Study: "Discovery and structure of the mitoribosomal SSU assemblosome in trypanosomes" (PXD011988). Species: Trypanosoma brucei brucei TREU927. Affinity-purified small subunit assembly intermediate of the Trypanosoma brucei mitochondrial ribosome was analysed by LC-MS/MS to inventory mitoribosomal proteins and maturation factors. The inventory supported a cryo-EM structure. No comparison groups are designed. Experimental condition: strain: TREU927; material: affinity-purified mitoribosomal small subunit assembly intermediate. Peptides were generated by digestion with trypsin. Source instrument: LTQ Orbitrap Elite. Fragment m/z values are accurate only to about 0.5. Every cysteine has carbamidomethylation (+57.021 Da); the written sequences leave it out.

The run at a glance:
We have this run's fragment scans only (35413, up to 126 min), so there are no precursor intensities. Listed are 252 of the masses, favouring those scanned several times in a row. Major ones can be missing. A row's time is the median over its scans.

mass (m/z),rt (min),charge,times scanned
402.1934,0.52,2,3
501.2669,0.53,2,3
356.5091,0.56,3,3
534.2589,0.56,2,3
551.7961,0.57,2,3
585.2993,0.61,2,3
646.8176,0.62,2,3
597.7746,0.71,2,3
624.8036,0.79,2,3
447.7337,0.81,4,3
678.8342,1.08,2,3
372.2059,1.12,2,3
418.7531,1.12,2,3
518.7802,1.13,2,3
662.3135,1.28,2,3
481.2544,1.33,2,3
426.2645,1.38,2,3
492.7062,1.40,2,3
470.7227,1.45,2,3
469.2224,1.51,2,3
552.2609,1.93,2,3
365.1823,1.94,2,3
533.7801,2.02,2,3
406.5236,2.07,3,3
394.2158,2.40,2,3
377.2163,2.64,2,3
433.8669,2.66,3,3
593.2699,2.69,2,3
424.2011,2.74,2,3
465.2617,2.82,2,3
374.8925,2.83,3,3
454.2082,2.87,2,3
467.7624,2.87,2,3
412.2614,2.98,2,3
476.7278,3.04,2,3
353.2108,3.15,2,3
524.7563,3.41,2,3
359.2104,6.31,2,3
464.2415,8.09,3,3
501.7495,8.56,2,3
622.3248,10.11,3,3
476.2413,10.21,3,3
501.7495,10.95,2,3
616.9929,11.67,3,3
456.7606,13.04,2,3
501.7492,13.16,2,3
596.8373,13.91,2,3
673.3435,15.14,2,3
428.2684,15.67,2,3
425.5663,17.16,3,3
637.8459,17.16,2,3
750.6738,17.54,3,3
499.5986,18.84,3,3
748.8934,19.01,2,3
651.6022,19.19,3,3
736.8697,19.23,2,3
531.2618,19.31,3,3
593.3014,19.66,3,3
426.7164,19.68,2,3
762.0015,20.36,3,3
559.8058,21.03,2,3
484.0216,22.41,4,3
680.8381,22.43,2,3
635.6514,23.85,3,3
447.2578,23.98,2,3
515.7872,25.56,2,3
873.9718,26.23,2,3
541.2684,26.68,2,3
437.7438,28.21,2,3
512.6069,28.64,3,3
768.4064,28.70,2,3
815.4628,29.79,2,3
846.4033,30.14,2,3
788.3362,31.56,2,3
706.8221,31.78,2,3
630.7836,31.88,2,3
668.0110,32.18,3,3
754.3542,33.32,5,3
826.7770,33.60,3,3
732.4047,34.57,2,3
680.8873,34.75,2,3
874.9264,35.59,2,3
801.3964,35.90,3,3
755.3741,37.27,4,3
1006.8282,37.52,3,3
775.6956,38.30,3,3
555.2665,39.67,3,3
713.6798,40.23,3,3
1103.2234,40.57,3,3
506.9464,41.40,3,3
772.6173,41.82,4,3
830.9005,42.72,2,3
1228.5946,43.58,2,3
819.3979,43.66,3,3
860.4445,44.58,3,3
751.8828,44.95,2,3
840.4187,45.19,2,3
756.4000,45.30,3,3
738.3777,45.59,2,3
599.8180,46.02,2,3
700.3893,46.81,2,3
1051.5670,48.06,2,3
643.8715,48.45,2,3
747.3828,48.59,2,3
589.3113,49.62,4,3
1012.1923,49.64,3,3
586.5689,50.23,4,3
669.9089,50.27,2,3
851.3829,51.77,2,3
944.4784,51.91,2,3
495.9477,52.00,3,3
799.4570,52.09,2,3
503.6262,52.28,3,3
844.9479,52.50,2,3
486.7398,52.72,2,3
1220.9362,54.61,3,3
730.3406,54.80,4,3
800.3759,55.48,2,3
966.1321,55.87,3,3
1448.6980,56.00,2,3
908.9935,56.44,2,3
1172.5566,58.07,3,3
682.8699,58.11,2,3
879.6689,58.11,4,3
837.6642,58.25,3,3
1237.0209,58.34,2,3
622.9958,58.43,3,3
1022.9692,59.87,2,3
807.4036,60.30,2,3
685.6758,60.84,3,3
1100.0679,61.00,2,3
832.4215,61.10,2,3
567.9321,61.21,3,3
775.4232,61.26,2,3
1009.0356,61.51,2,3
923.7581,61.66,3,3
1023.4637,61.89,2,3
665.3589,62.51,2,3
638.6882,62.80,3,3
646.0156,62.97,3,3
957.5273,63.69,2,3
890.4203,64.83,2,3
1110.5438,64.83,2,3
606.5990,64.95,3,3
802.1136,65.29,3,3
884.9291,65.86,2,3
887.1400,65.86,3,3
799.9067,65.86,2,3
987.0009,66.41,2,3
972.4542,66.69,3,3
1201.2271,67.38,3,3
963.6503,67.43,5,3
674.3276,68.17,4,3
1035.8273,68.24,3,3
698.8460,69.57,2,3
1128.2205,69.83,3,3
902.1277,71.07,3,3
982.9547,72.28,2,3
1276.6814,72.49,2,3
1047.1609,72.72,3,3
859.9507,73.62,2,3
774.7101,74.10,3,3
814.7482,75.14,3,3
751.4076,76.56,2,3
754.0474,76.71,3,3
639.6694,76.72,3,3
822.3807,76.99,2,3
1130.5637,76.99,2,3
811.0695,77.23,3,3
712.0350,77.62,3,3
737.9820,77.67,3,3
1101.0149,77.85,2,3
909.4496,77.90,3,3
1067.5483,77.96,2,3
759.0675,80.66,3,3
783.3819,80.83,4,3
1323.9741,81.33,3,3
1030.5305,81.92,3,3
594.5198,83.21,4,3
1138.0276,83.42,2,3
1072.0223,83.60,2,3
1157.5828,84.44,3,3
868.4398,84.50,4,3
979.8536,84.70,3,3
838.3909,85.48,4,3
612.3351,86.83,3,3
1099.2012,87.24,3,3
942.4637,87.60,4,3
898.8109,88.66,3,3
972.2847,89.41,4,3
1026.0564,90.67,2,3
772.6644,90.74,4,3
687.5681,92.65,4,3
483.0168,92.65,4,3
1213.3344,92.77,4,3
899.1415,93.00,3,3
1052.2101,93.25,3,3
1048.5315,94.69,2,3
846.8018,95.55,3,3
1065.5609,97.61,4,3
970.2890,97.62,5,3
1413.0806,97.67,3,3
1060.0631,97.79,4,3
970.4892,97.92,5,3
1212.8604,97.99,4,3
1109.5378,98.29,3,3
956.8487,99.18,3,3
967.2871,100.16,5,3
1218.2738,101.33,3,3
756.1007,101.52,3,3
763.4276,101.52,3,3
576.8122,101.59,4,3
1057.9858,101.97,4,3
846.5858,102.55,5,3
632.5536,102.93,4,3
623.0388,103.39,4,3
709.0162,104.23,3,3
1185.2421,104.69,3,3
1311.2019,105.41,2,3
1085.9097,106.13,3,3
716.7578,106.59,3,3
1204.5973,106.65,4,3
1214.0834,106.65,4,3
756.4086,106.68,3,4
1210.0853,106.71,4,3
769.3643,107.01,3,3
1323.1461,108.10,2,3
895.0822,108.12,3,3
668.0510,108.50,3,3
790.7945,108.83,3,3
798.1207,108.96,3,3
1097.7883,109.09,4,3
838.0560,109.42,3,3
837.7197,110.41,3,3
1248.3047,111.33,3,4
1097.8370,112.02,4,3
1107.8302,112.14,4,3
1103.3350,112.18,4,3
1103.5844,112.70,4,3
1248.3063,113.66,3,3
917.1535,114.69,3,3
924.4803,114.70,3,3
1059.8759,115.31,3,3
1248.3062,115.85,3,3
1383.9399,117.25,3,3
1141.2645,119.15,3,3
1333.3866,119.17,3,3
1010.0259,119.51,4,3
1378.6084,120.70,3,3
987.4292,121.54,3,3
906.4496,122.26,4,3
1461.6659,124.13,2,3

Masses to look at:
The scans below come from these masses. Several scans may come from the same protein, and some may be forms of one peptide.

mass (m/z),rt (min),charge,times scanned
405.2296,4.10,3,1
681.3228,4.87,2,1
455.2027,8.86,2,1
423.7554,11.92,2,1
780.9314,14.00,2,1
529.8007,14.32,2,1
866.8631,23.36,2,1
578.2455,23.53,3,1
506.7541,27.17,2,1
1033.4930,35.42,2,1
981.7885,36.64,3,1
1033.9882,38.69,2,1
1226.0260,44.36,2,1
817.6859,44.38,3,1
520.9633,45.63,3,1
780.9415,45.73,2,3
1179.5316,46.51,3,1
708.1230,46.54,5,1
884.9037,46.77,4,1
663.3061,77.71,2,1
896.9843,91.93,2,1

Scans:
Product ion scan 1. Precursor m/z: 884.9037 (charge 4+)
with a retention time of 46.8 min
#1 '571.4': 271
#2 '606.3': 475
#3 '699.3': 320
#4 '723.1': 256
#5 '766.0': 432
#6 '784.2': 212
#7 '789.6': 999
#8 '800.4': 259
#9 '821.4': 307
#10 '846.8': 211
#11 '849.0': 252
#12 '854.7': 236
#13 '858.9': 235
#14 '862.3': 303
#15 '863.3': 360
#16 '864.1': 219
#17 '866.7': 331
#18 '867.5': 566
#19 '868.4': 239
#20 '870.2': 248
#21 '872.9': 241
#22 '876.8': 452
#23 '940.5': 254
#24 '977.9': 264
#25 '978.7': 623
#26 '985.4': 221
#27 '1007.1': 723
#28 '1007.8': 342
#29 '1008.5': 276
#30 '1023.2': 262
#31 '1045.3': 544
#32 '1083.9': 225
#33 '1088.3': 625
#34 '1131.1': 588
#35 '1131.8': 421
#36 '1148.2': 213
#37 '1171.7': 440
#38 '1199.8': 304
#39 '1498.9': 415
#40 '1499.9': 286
What it could be:
1. RALETHPDQGGNKEDFAEVAEAYECLSNEEK [0.90]
Source protein: Chaperone protein DNAJ, putative (Tb09.211.3680, Q38DE1)
Peak labels:
b5	571.4
y5	606.3
b19³⁺	699.3
b20³⁺	723.1
b21³⁺	766.0
b22³⁺	789.6
b25³⁺	940.5
b26³⁺	977.9
b27³⁺	1007.1
y8	1008.5
y27³⁺	1023.2
b28³⁺	1045.3
b20²⁺	1083.9
b29³⁺	1088.3
y19²⁺ or b30³⁺	1131.1
b21²⁺	1148.2
y9	1171.7

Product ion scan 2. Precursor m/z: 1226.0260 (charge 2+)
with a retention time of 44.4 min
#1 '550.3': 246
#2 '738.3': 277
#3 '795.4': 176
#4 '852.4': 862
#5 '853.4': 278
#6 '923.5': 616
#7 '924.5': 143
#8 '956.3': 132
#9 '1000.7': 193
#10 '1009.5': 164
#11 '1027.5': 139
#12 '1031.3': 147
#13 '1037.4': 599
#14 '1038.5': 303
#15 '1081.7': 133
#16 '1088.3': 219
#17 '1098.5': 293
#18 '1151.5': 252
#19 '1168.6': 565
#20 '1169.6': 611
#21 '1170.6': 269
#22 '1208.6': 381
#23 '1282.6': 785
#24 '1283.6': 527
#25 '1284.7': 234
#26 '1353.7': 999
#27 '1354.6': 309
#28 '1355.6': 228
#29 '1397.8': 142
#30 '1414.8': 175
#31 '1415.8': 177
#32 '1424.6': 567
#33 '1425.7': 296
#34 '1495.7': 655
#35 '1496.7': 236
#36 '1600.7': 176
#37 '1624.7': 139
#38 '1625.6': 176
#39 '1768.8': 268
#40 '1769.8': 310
What it could be:
1. IYDQYGSEAAANMNAGGGMGGFGGR [0.99]
Source protein: Chaperone protein DNAJ, putative (Tb09.211.3680, Q38DE1)
Peak labels:
y6	550.3
y8	738.3
y9	795.4
y10	852.4
y10 13C	853.4
y11	923.5
y11 13C	924.5
b8	956.3
b9-H2O	1009.5
b9	1027.5
y12	1037.4
y12 13C	1038.5
y23²⁺	1088.3
b10	1098.5
b11-H2O or y13-NH3	1151.5
y13	1168.6
b11 or y24²⁺	1169.6
y14	1282.6
y15	1353.7
y15 13C	1354.6
y16	1424.6
y16 13C	1425.7
y17	1495.7
y17 13C	1496.7
y18	1624.7
y20	1768.8
y20 13C	1769.8

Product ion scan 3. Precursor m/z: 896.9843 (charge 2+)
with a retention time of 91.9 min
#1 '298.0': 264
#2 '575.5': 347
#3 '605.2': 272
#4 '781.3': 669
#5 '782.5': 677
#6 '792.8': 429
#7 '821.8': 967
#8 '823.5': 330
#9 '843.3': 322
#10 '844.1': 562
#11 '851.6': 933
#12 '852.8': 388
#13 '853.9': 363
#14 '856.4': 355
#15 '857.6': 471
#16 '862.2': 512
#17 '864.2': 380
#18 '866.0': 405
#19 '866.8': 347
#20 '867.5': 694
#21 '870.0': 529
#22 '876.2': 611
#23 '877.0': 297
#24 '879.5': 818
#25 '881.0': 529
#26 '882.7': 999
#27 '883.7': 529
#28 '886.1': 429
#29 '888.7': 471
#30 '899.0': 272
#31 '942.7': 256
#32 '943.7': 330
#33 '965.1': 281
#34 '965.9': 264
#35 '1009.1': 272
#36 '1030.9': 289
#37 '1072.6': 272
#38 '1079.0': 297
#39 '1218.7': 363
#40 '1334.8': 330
What it could be: no reliable match

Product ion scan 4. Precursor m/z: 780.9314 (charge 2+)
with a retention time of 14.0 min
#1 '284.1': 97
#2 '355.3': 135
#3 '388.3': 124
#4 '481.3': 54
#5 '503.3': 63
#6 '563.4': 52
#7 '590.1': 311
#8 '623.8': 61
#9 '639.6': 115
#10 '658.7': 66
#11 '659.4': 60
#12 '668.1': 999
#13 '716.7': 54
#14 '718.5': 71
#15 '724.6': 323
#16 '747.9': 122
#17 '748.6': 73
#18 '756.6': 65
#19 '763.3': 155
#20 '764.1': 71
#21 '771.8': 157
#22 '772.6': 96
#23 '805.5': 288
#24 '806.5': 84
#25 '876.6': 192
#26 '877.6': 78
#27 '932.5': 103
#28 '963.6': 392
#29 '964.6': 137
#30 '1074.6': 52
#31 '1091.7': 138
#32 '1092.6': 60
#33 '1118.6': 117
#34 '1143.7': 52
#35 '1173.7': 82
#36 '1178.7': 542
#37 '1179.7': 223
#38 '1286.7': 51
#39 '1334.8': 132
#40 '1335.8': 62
What it could be:
1. ILGVSQSASQSDIKK [0.99]
Source protein: Chaperone protein DNAJ, putative (Tb09.211.3680, Q38DE1)
Peak labels:
b3	284.1
a4	355.3
y3	388.3
y4	503.3
y11²⁺	590.1
y12²⁺	639.6
y13²⁺	668.1
y6	718.5
y14²⁺	724.6
b8	756.6
p-H2O²⁺	771.8
y7	805.5
y7 13C	806.5
y8	876.6
y8 13C	877.6
y9	963.6
y9 13C	964.6
y10-NH3	1074.6
y10	1091.7
y10 13C	1092.6
b12	1173.7
y11	1178.7
y11 13C	1179.7
b13	1286.7
y13	1334.8
y13 13C	1335.8

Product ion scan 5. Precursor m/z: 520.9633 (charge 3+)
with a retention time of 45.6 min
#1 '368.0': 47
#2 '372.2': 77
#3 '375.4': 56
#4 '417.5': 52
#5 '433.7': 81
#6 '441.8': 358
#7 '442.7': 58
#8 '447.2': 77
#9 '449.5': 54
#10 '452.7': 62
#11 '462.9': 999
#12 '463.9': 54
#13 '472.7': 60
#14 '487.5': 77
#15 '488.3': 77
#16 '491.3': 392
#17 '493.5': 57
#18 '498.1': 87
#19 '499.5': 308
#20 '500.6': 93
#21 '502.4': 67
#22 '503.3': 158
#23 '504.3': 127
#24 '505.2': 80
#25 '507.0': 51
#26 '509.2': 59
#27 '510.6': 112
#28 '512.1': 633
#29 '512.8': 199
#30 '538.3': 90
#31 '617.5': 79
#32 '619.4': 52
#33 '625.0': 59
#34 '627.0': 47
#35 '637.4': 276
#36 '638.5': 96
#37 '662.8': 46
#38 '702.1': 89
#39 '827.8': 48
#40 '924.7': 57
What it could be:
1. SAGPPQVPPLEVTLR [0.99]
Source protein: Chaperone protein DNAJ, putative (Tb09.211.3680, Q38DE1)
Peak labels:
y8²⁺	462.9
y4	488.3
y9-H2O²⁺	503.3
y9²⁺	512.1
b6	538.3
y5	617.5
y11²⁺	625.0
b7 or b13²⁺	637.4
y13²⁺	702.1
y7	827.8
y8	924.7

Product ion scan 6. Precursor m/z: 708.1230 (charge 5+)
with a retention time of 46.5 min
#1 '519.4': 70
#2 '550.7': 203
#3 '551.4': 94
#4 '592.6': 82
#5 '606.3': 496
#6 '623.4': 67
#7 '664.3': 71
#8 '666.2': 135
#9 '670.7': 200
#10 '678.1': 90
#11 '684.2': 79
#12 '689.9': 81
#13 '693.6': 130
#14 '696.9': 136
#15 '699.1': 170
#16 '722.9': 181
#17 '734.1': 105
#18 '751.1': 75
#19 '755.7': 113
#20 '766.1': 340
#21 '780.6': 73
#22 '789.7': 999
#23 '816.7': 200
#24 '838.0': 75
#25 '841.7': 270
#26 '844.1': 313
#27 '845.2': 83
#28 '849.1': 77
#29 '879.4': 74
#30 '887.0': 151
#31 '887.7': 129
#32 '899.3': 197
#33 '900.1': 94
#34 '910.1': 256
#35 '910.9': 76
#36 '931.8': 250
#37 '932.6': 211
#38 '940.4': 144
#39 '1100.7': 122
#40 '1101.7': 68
The same neutral mass as scan 1, in a different charge state and at about the same time. Shared peaks include scan 1's b19³⁺, b20³⁺, b21³⁺, b22³⁺ and y5.
What it could be:
1. RALETHPDQGGNKEDFAEVAEAYECLSNEEK [0.90]
Source protein: Chaperone protein DNAJ, putative (Tb09.211.3680, Q38DE1)
Peak labels:
y4	519.4
y5	606.3
b18³⁺	666.2
b19³⁺	699.1
b20³⁺	722.9
b21³⁺	766.1
b22³⁺	789.7
b23³⁺	844.1
y7	879.4
b24³⁺	887.0

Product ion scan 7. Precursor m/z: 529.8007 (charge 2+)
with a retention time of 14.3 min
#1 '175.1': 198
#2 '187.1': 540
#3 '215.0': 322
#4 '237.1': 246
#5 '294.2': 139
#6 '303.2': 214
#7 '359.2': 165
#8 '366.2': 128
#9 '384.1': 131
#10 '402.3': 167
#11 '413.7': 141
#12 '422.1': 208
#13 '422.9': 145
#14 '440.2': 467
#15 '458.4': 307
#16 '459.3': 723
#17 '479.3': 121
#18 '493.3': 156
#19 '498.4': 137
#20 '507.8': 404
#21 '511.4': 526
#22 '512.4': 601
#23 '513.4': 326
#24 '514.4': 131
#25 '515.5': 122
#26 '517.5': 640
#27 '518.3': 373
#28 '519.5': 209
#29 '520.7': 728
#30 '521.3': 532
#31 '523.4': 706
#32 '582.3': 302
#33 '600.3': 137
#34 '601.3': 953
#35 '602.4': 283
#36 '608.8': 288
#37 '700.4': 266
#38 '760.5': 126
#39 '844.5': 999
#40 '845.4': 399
What it could be: unknown

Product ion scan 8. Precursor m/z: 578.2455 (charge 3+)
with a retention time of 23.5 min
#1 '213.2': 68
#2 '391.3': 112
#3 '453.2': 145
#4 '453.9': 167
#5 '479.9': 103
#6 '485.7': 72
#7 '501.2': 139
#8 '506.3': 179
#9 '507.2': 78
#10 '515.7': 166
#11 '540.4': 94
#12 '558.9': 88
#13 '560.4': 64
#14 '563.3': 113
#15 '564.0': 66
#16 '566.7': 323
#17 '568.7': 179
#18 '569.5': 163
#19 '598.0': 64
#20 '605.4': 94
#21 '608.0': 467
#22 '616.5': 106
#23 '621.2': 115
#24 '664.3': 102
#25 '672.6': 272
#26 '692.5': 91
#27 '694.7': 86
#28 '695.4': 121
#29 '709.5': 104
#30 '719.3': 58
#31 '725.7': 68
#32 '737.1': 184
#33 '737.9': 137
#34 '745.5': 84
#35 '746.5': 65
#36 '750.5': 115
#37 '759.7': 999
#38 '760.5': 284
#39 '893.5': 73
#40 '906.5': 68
What it could be:
1. EMEEALHSNWDSER [0.99]
Source protein: Chaperone protein DNAJ, putative (Tb09.211.3680, Q38DE1)
Peak labels:
y3	391.3
b4-H2O	501.2
y4	506.3
y4 13C	507.2
y8²⁺	515.7
y9-H2O²⁺	563.3
b10-H2O²⁺	605.4
y10²⁺	608.0
y11²⁺	672.6
y5	692.5
y12²⁺	737.1
y7	893.5

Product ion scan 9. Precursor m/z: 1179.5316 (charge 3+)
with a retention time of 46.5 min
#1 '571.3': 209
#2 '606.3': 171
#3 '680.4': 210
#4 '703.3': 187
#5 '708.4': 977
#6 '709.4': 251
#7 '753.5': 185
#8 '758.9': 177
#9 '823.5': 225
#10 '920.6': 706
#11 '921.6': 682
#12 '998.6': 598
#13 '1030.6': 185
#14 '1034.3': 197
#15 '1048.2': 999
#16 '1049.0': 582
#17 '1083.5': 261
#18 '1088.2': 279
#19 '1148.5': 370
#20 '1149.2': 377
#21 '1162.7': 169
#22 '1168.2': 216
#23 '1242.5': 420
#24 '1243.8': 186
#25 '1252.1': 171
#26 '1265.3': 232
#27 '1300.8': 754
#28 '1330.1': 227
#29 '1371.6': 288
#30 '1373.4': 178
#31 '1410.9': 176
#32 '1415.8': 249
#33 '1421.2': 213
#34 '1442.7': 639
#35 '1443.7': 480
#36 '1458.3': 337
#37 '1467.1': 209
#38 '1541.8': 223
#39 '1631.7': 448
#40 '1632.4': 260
Same neutral mass as scan 1, at another charge and at about the same time. The peaks in common include scan 1's b5, b20²⁺, b21²⁺, b29³⁺ and y5.
What it could be:
1. RALETHPDQGGNKEDFAEVAEAYECLSNEEK [0.90]
Source protein: Chaperone protein DNAJ, putative (Tb09.211.3680, Q38DE1)
Peak labels:
b5	571.3
y5	606.3
a6	680.4
b13²⁺	703.3
b6	708.4
b6 13C	709.4
b8	920.6
b18²⁺	998.6
b9-H2O	1030.6
b19²⁺	1048.2
b20²⁺	1083.5
b29³⁺	1088.2
b21²⁺	1148.5
b11	1162.7
y10	1242.5
b23²⁺	1265.3
b24²⁺	1330.1
y11	1371.6
y12	1442.7
y12 13C	1443.7
y13	1541.8
b29²⁺	1631.7

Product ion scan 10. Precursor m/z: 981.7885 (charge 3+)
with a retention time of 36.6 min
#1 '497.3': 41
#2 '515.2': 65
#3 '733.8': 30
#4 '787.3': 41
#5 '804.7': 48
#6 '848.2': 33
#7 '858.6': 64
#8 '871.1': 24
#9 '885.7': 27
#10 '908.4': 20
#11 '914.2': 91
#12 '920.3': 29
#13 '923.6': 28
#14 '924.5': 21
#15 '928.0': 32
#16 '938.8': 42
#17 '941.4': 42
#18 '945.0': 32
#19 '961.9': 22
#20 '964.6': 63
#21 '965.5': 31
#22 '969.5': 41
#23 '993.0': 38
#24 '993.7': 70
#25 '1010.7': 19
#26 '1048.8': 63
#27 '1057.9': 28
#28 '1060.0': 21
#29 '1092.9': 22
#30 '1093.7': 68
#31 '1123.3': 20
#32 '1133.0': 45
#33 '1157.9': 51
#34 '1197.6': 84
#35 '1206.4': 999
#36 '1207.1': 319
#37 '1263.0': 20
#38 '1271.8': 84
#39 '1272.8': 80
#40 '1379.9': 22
What it could be:
1. GEGGTMPEAEPGDLHVHVEVEEHNVFK [0.90]
Source protein: Chaperone protein DNAJ, putative (Tb09.211.3680, Q38DE1)
Peak labels:
b6-H2O	515.2
y25-NH3³⁺ or y25-H2O³⁺	914.2
b10-H2O	941.4
y17²⁺	993.0
y21-NH3²⁺ or y21-H2O²⁺	1197.6
y21²⁺	1206.4
y22²⁺	1271.8

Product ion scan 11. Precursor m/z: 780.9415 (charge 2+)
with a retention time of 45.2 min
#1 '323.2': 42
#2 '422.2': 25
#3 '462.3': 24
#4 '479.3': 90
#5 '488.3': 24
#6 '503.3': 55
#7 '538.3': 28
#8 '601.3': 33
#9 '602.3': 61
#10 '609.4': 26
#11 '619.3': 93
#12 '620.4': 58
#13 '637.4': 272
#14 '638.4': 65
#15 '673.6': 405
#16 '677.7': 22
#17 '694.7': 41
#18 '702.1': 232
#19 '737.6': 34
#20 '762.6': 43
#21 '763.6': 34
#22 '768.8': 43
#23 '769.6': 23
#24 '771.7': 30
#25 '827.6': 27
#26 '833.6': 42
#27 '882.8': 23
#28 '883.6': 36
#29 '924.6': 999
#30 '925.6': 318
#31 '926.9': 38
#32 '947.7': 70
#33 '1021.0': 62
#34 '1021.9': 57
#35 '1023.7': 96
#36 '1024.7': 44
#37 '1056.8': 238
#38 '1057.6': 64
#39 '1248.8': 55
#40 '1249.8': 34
Same neutral mass as scan 5, at another charge and at about the same time. Shared peaks include scan 5's b6, y4, y7, y8 and y13²⁺.
What it could be:
1. SAGPPQVPPLEVTLR [0.99]
Source protein: Chaperone protein DNAJ, putative (Tb09.211.3680, Q38DE1)
Peak labels:
y4	488.3
b6	538.3
a7	609.4
b7-H2O	619.3
b7	637.4
b7 13C	638.4
y12²⁺	673.6
y13²⁺	702.1
y14²⁺	737.6
y7	827.6
y8	924.6
y8 13C	925.6
y9	1023.7
y9 13C	1024.7
b11-NH3	1056.8
b11-NH3 13C	1057.6
y11	1248.8
y11 13C	1249.8

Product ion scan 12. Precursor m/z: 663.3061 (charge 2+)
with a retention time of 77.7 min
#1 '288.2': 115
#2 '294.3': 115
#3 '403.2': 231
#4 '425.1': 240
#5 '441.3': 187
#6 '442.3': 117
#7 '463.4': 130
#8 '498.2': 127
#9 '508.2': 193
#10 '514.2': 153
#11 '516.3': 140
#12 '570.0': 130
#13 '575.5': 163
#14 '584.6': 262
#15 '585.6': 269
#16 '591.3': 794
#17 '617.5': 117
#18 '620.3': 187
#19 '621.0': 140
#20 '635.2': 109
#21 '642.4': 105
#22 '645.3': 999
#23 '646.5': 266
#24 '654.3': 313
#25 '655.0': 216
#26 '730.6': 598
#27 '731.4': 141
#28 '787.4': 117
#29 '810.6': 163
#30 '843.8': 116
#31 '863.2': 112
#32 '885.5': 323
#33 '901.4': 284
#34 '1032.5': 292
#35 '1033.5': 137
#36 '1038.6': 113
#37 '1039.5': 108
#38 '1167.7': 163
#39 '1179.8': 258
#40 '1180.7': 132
What it could be:
1. SAEDIFAEFFK with a sodium ion in place of a proton (+21.982 Da) (unlocalised) [0.90]
Source protein: Chaperone protein DNAJ, putative (Tb09.211.3680, Q38DE1)
Peak labels:
b3	288.2
y2	294.3
b4	425.1
y3	441.3
y9²⁺	584.6
p-H2O²⁺	654.3
b8	885.5
y7	901.4
b9	1032.5
b9 13C	1033.5
y8	1038.6
y9	1167.7

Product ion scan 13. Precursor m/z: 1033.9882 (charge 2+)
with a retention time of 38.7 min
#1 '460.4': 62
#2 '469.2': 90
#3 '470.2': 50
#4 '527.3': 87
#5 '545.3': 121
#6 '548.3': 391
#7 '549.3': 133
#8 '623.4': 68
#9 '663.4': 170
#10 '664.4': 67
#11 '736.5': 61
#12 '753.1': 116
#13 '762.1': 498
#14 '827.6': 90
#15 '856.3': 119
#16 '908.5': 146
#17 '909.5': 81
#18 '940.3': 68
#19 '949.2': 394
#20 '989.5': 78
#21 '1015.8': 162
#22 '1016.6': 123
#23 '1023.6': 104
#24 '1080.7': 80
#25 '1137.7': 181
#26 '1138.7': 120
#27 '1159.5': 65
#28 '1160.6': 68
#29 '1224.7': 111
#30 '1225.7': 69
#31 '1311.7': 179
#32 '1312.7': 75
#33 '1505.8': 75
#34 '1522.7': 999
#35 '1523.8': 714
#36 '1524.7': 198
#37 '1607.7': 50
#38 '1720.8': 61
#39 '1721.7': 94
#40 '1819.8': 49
What it could be:
1. VAGEGMPNSSGGN[Deamidated]GDLYIVTK [0.98]
Source protein: Chaperone protein DNAJ, putative (Tb09.211.3680, Q38DE1)
Peak labels:
y4	460.4
b6-H2O	527.3
b6	545.3
y5	623.4
y6	736.5
y15-H2O²⁺	753.1
y15²⁺	762.1
y16²⁺	827.6
y17²⁺	856.3
y8	908.5
y8 13C	909.5
y19²⁺	949.2
y9	1023.6
y10	1080.7
y11	1137.7
y11 13C	1138.7
b13	1159.5
y12	1224.7
y12 13C	1225.7
y13	1311.7
y13 13C	1312.7
y15-NH3	1505.8
y15	1522.7
y15 13C	1523.8
b17	1607.7
b18	1720.8
b19	1819.8

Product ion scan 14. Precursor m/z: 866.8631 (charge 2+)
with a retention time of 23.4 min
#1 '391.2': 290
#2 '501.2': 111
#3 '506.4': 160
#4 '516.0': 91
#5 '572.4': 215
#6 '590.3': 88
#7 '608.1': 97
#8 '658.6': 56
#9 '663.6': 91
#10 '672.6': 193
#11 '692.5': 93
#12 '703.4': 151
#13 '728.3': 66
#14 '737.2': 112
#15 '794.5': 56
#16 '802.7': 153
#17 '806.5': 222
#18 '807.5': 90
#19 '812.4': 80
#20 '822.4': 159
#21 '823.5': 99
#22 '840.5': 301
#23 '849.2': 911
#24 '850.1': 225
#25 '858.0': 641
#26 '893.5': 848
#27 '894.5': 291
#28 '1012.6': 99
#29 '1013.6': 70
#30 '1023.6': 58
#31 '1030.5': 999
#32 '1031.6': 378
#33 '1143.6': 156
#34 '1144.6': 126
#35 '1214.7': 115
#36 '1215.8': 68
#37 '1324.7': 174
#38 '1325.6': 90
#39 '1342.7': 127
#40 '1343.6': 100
Same neutral mass as scan 8, at another charge and at about the same time. The peaks in common include that scan's y3, y4, y5, y7, y8²⁺, y10²⁺, y11²⁺ and y12²⁺.
What it could be:
1. EMEEALHSNWDSER [0.99]
Source protein: Chaperone protein DNAJ, putative (Tb09.211.3680, Q38DE1)
Peak labels:
y3	391.2
b4-H2O	501.2
y4	506.4
y8²⁺	516.0
b5-H2O	572.4
b5	590.3
y10²⁺	608.1
y11-H2O²⁺ or b11-NH3²⁺	663.6
y11²⁺	672.6
y5	692.5
b6	703.4
y12²⁺	737.2
y13²⁺	802.7
y6	806.5
y6 13C	807.5
a7	812.4
b7-H2O	822.4
b7-H2O 13C	823.5
b7	840.5
p-H2O²⁺	858.0
y7	893.5
y7 13C	894.5
y8-H2O	1012.6
b9-H2O	1023.6
y8	1030.5
y8 13C	1031.6
y9	1143.6
y9 13C	1144.6
y10	1214.7
y10 13C	1215.8
b11-H2O	1324.7
b11	1342.7

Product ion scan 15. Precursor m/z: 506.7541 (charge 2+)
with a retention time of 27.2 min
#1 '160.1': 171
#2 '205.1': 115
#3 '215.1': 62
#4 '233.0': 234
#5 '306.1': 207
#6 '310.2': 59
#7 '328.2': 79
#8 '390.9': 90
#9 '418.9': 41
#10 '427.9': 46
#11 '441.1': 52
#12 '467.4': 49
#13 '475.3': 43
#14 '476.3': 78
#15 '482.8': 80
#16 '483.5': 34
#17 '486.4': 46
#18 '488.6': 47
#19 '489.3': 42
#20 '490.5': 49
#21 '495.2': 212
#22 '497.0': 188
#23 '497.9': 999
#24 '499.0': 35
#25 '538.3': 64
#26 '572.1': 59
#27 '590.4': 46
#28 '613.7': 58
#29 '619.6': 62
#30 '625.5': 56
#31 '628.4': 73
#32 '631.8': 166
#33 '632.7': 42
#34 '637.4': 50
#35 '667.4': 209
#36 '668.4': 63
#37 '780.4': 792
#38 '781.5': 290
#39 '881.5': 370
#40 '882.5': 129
What it could be:
1. MTLEEVYK [0.99]
Source protein: Chaperone protein DNAJ, putative (Tb09.211.3680, Q38DE1)
Peak labels:
a2	205.1
b2-H2O	215.1
b2	233.0
y2	310.2
b3-H2O	328.2
y6²⁺	390.9
b4	475.3
p-H2O²⁺	497.9
y4	538.3
y5	667.4
y5 13C	668.4
y6	780.4
y6 13C	781.5
y7	881.5
y7 13C	882.5

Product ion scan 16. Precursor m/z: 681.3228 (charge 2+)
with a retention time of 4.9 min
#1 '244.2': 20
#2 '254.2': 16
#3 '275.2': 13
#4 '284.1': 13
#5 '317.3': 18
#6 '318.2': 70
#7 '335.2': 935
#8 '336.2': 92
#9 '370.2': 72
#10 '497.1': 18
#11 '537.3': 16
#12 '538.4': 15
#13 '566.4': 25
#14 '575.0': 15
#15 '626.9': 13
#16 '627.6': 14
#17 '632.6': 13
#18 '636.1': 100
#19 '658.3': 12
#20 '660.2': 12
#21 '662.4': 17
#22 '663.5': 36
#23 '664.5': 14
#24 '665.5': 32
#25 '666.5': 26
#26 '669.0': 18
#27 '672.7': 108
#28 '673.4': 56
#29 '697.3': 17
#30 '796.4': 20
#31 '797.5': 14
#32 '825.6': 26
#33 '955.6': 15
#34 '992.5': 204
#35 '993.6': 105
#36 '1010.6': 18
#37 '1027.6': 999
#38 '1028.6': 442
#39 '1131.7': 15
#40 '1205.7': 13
What it could be:
1. VNRPVVCSDCR [0.99]
Source protein: Chaperone protein DNAJ, putative (Tb09.211.3680, Q38DE1)
Peak labels:
y2-NH3	318.2
y2	335.2
b3	370.2
y4	537.3
b5	566.4
b6	665.5
p-H2O²⁺	672.7
y6	796.4
b7	825.6
y8	992.5
y8 13C	993.6
b9	1027.6
b9 13C	1028.6

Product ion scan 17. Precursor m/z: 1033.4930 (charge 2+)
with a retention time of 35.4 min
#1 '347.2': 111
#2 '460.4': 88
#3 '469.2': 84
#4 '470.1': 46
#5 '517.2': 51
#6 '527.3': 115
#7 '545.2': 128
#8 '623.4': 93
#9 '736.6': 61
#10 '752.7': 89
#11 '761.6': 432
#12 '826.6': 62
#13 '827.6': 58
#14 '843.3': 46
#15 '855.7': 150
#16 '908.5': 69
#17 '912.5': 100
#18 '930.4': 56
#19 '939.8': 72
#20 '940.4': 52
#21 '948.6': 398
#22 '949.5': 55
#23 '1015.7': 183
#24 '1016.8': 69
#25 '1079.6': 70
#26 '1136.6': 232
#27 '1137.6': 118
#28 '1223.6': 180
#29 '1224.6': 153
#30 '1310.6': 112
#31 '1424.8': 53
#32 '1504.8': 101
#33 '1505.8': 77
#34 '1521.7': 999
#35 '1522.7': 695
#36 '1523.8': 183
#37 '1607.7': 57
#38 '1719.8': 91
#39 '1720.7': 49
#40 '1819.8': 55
Relative to scan 13, this peptide measures about 0.99 Da lighter. The peaks in common include that scan's b6, y4, y5, y6, y8 and y15²⁺.
What it could be:
1. VAGEGMPNSSGGNGDLYIVTK [0.99]
Source protein: Chaperone protein DNAJ, putative (Tb09.211.3680, Q38DE1)
Peak labels:
y3	347.2
y4	460.4
a6	517.2
b6-H2O	527.3
b6	545.2
y5	623.4
y6	736.6
y15-H2O²⁺	752.7
y15²⁺	761.6
b9	843.3
y17²⁺	855.7
y8	908.5
b10-H2O	912.5
b10	930.4
y19²⁺	948.6
y10	1079.6
y11	1136.6
y11 13C	1137.6
y12	1223.6
y12 13C	1224.6
y13	1310.6
y14	1424.8
y15	1521.7
y15 13C	1522.7
b18	1719.8
b18 13C	1720.7

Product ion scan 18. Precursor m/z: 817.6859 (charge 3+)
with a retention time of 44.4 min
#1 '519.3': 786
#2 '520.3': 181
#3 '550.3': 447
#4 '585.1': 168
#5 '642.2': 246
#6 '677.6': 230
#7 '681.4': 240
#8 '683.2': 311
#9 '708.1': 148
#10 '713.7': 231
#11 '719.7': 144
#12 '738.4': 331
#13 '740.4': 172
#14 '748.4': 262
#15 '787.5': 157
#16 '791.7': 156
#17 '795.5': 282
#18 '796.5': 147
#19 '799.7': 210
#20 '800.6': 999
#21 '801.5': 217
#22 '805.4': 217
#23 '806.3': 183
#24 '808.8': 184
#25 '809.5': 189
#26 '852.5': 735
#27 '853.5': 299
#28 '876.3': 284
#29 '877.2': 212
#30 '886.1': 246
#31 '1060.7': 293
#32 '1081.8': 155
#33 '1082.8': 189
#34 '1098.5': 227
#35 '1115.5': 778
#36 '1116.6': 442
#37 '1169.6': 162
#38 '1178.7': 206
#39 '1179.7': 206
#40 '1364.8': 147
The same neutral mass as scan 2, in a different charge state and at about the same time. Recurring here: that scan's b10, y6, y8, y9 and y10.
What it could be:
1. IYDQYGSEAAANMNAGGGMGGFGGR [0.99]
Source protein: Chaperone protein DNAJ, putative (Tb09.211.3680, Q38DE1)
Peak labels:
y12²⁺	519.3
y6	550.3
y13²⁺	585.1
y14²⁺ or b12²⁺	642.2
y15²⁺	677.6
y7	681.4
b13²⁺	708.1
y8	738.4
b6	740.4
y17²⁺	748.4
y9	795.5
y9 13C	796.5
b15²⁺	800.6
b7-H2O	809.5
y10	852.5
y10 13C	853.5
b18²⁺	886.1
b10	1098.5
b11 or y24²⁺	1169.6

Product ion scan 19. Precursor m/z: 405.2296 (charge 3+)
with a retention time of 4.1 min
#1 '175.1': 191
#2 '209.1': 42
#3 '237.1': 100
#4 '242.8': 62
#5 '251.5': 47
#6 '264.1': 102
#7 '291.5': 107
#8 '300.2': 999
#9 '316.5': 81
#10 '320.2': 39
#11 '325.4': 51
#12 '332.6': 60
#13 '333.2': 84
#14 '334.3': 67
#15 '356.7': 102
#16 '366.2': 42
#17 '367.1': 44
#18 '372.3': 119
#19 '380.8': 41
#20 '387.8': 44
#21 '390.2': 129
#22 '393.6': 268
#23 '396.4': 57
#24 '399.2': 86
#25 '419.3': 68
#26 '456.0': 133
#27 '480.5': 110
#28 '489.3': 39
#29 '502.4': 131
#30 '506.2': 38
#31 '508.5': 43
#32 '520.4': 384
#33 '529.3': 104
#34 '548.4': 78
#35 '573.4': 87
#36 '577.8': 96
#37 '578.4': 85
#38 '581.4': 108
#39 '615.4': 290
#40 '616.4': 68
What it could be:
1. RRGNDLVVER [0.99]
Source protein: Chaperone protein DNAJ, putative (Tb09.211.3680, Q38DE1)
Peak labels:
y1	175.1
b5²⁺	300.2
b6²⁺ or y6-H2O²⁺	356.7
b8²⁺	456.0
y4	502.4
b9²⁺	520.4
y9²⁺	529.3
y5	615.4
y5 13C	616.4

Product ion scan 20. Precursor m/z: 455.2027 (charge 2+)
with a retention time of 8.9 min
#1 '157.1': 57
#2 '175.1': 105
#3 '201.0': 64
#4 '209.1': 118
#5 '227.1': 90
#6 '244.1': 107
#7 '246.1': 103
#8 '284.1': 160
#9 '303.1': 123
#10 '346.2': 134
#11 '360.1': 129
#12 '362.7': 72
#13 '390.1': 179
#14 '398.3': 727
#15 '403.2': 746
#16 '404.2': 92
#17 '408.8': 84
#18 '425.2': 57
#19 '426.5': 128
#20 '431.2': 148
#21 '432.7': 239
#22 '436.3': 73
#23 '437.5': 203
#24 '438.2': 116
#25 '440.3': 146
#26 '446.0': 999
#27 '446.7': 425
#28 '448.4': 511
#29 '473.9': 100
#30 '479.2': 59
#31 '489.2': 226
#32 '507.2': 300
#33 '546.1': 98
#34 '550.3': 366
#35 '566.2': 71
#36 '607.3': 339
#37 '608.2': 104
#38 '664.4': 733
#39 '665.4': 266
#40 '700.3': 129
What it could be:
1. GGMGGFGGNR [0.99]
Source protein: Chaperone protein DNAJ, putative (Tb09.211.3680, Q38DE1)
Peak labels:
y1-H2O	157.1
y1	175.1
b3	246.1
b4	303.1
y3	346.2
b5	360.1
y8²⁺	398.3
y4	403.2
y4 13C	404.2
p-H2O²⁺	446.0
a6	479.2
b6-H2O	489.2
b6	507.2
b7-H2O	546.1
y5	550.3
y6	607.3
y6 13C	608.2
y7	664.4
y7 13C	665.4

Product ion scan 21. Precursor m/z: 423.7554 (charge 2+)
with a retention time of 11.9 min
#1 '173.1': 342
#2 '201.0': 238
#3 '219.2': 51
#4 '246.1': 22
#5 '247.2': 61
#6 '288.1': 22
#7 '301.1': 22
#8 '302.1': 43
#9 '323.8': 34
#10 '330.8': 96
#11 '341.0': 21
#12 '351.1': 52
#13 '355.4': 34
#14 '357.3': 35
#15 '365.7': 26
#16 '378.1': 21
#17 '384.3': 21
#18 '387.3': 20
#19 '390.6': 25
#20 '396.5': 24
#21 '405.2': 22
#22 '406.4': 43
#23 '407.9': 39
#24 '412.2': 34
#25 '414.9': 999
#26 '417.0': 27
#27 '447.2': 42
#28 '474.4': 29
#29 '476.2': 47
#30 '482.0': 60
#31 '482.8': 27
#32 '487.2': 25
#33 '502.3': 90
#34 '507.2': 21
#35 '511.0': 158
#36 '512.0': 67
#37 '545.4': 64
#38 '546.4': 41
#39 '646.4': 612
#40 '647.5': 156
What it could be:
1. TVTASVLR [0.80]
Source protein: Chaperone protein DNAJ, putative (Tb09.211.3680, Q38DE1), if the peptide is right
Peak labels:
a2	173.1
b2	201.0
b3	302.1
y3	387.3
p-H2O²⁺	414.9
y4	474.4
y5	545.4
y6	646.4
y6 13C	647.5

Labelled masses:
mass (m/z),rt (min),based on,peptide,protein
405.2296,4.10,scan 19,RRGNDLVVER,"Chaperone protein DNAJ, putative (Q38DE1)"
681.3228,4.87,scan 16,VNRPVVCSDCR,"Chaperone protein DNAJ, putative (Q38DE1)"
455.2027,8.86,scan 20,GGMGGFGGNR,"Chaperone protein DNAJ, putative (Q38DE1)"
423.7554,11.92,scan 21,TVTASVLR (uncertain),"Chaperone protein DNAJ, putative (Q38DE1), if the peptide is right"
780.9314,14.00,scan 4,ILGVSQSASQSDIKK,"Chaperone protein DNAJ, putative (Q38DE1)"
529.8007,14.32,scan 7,no label,-
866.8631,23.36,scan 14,EMEEALHSNWDSER,"Chaperone protein DNAJ, putative (Q38DE1)"
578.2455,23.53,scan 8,EMEEALHSNWDSER,"Chaperone protein DNAJ, putative (Q38DE1)"
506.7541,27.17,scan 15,MTLEEVYK,"Chaperone protein DNAJ, putative (Q38DE1)"
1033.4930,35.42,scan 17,VAGEGMPNSSGGNGDLYIVTK,"Chaperone protein DNAJ, putative (Q38DE1)"
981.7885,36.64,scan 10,GEGGTMPEAEPGDLHVHVEVEEHNVFK,"Chaperone protein DNAJ, putative (Q38DE1)"
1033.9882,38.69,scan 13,VAGEGMPNSSGGN[Deamidated]GDLYIVTK,"Chaperone protein DNAJ, putative (Q38DE1)"
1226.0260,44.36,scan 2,IYDQYGSEAAANMNAGGGMGGFGGR,"Chaperone protein DNAJ, putative (Q38DE1)"
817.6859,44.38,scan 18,IYDQYGSEAAANMNAGGGMGGFGGR,"Chaperone protein DNAJ, putative (Q38DE1)"
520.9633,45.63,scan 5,SAGPPQVPPLEVTLR,"Chaperone protein DNAJ, putative (Q38DE1)"
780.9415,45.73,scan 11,SAGPPQVPPLEVTLR,"Chaperone protein DNAJ, putative (Q38DE1)"
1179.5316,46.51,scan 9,RALETHPDQGGNKEDFAEVAEAYECLSNEEK,"Chaperone protein DNAJ, putative (Q38DE1)"
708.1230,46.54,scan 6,RALETHPDQGGNKEDFAEVAEAYECLSNEEK,"Chaperone protein DNAJ, putative (Q38DE1)"
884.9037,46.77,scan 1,RALETHPDQGGNKEDFAEVAEAYECLSNEEK,"Chaperone protein DNAJ, putative (Q38DE1)"
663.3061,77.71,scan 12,"SAEDIFAEFFK plus a sodium ion in place of a proton (+21.982 Da), site not determined","Chaperone protein DNAJ, putative (Q38DE1)"
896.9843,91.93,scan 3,no label,-

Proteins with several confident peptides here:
- Scans 1, 2, 4, 5, 6, 8, 9, 10, 11, 12, 13, 14, 15, 16, 17, 18, 19 and 20: 12 peptides of Chaperone protein DNAJ, putative (Tb09.211.3680, Q38DE1). These scans cover residues 43-57, 62-92, 95-163, 171-181, 270-306, 347-367 and 413-426 of its 451 residues. Scan 21 may belong here too.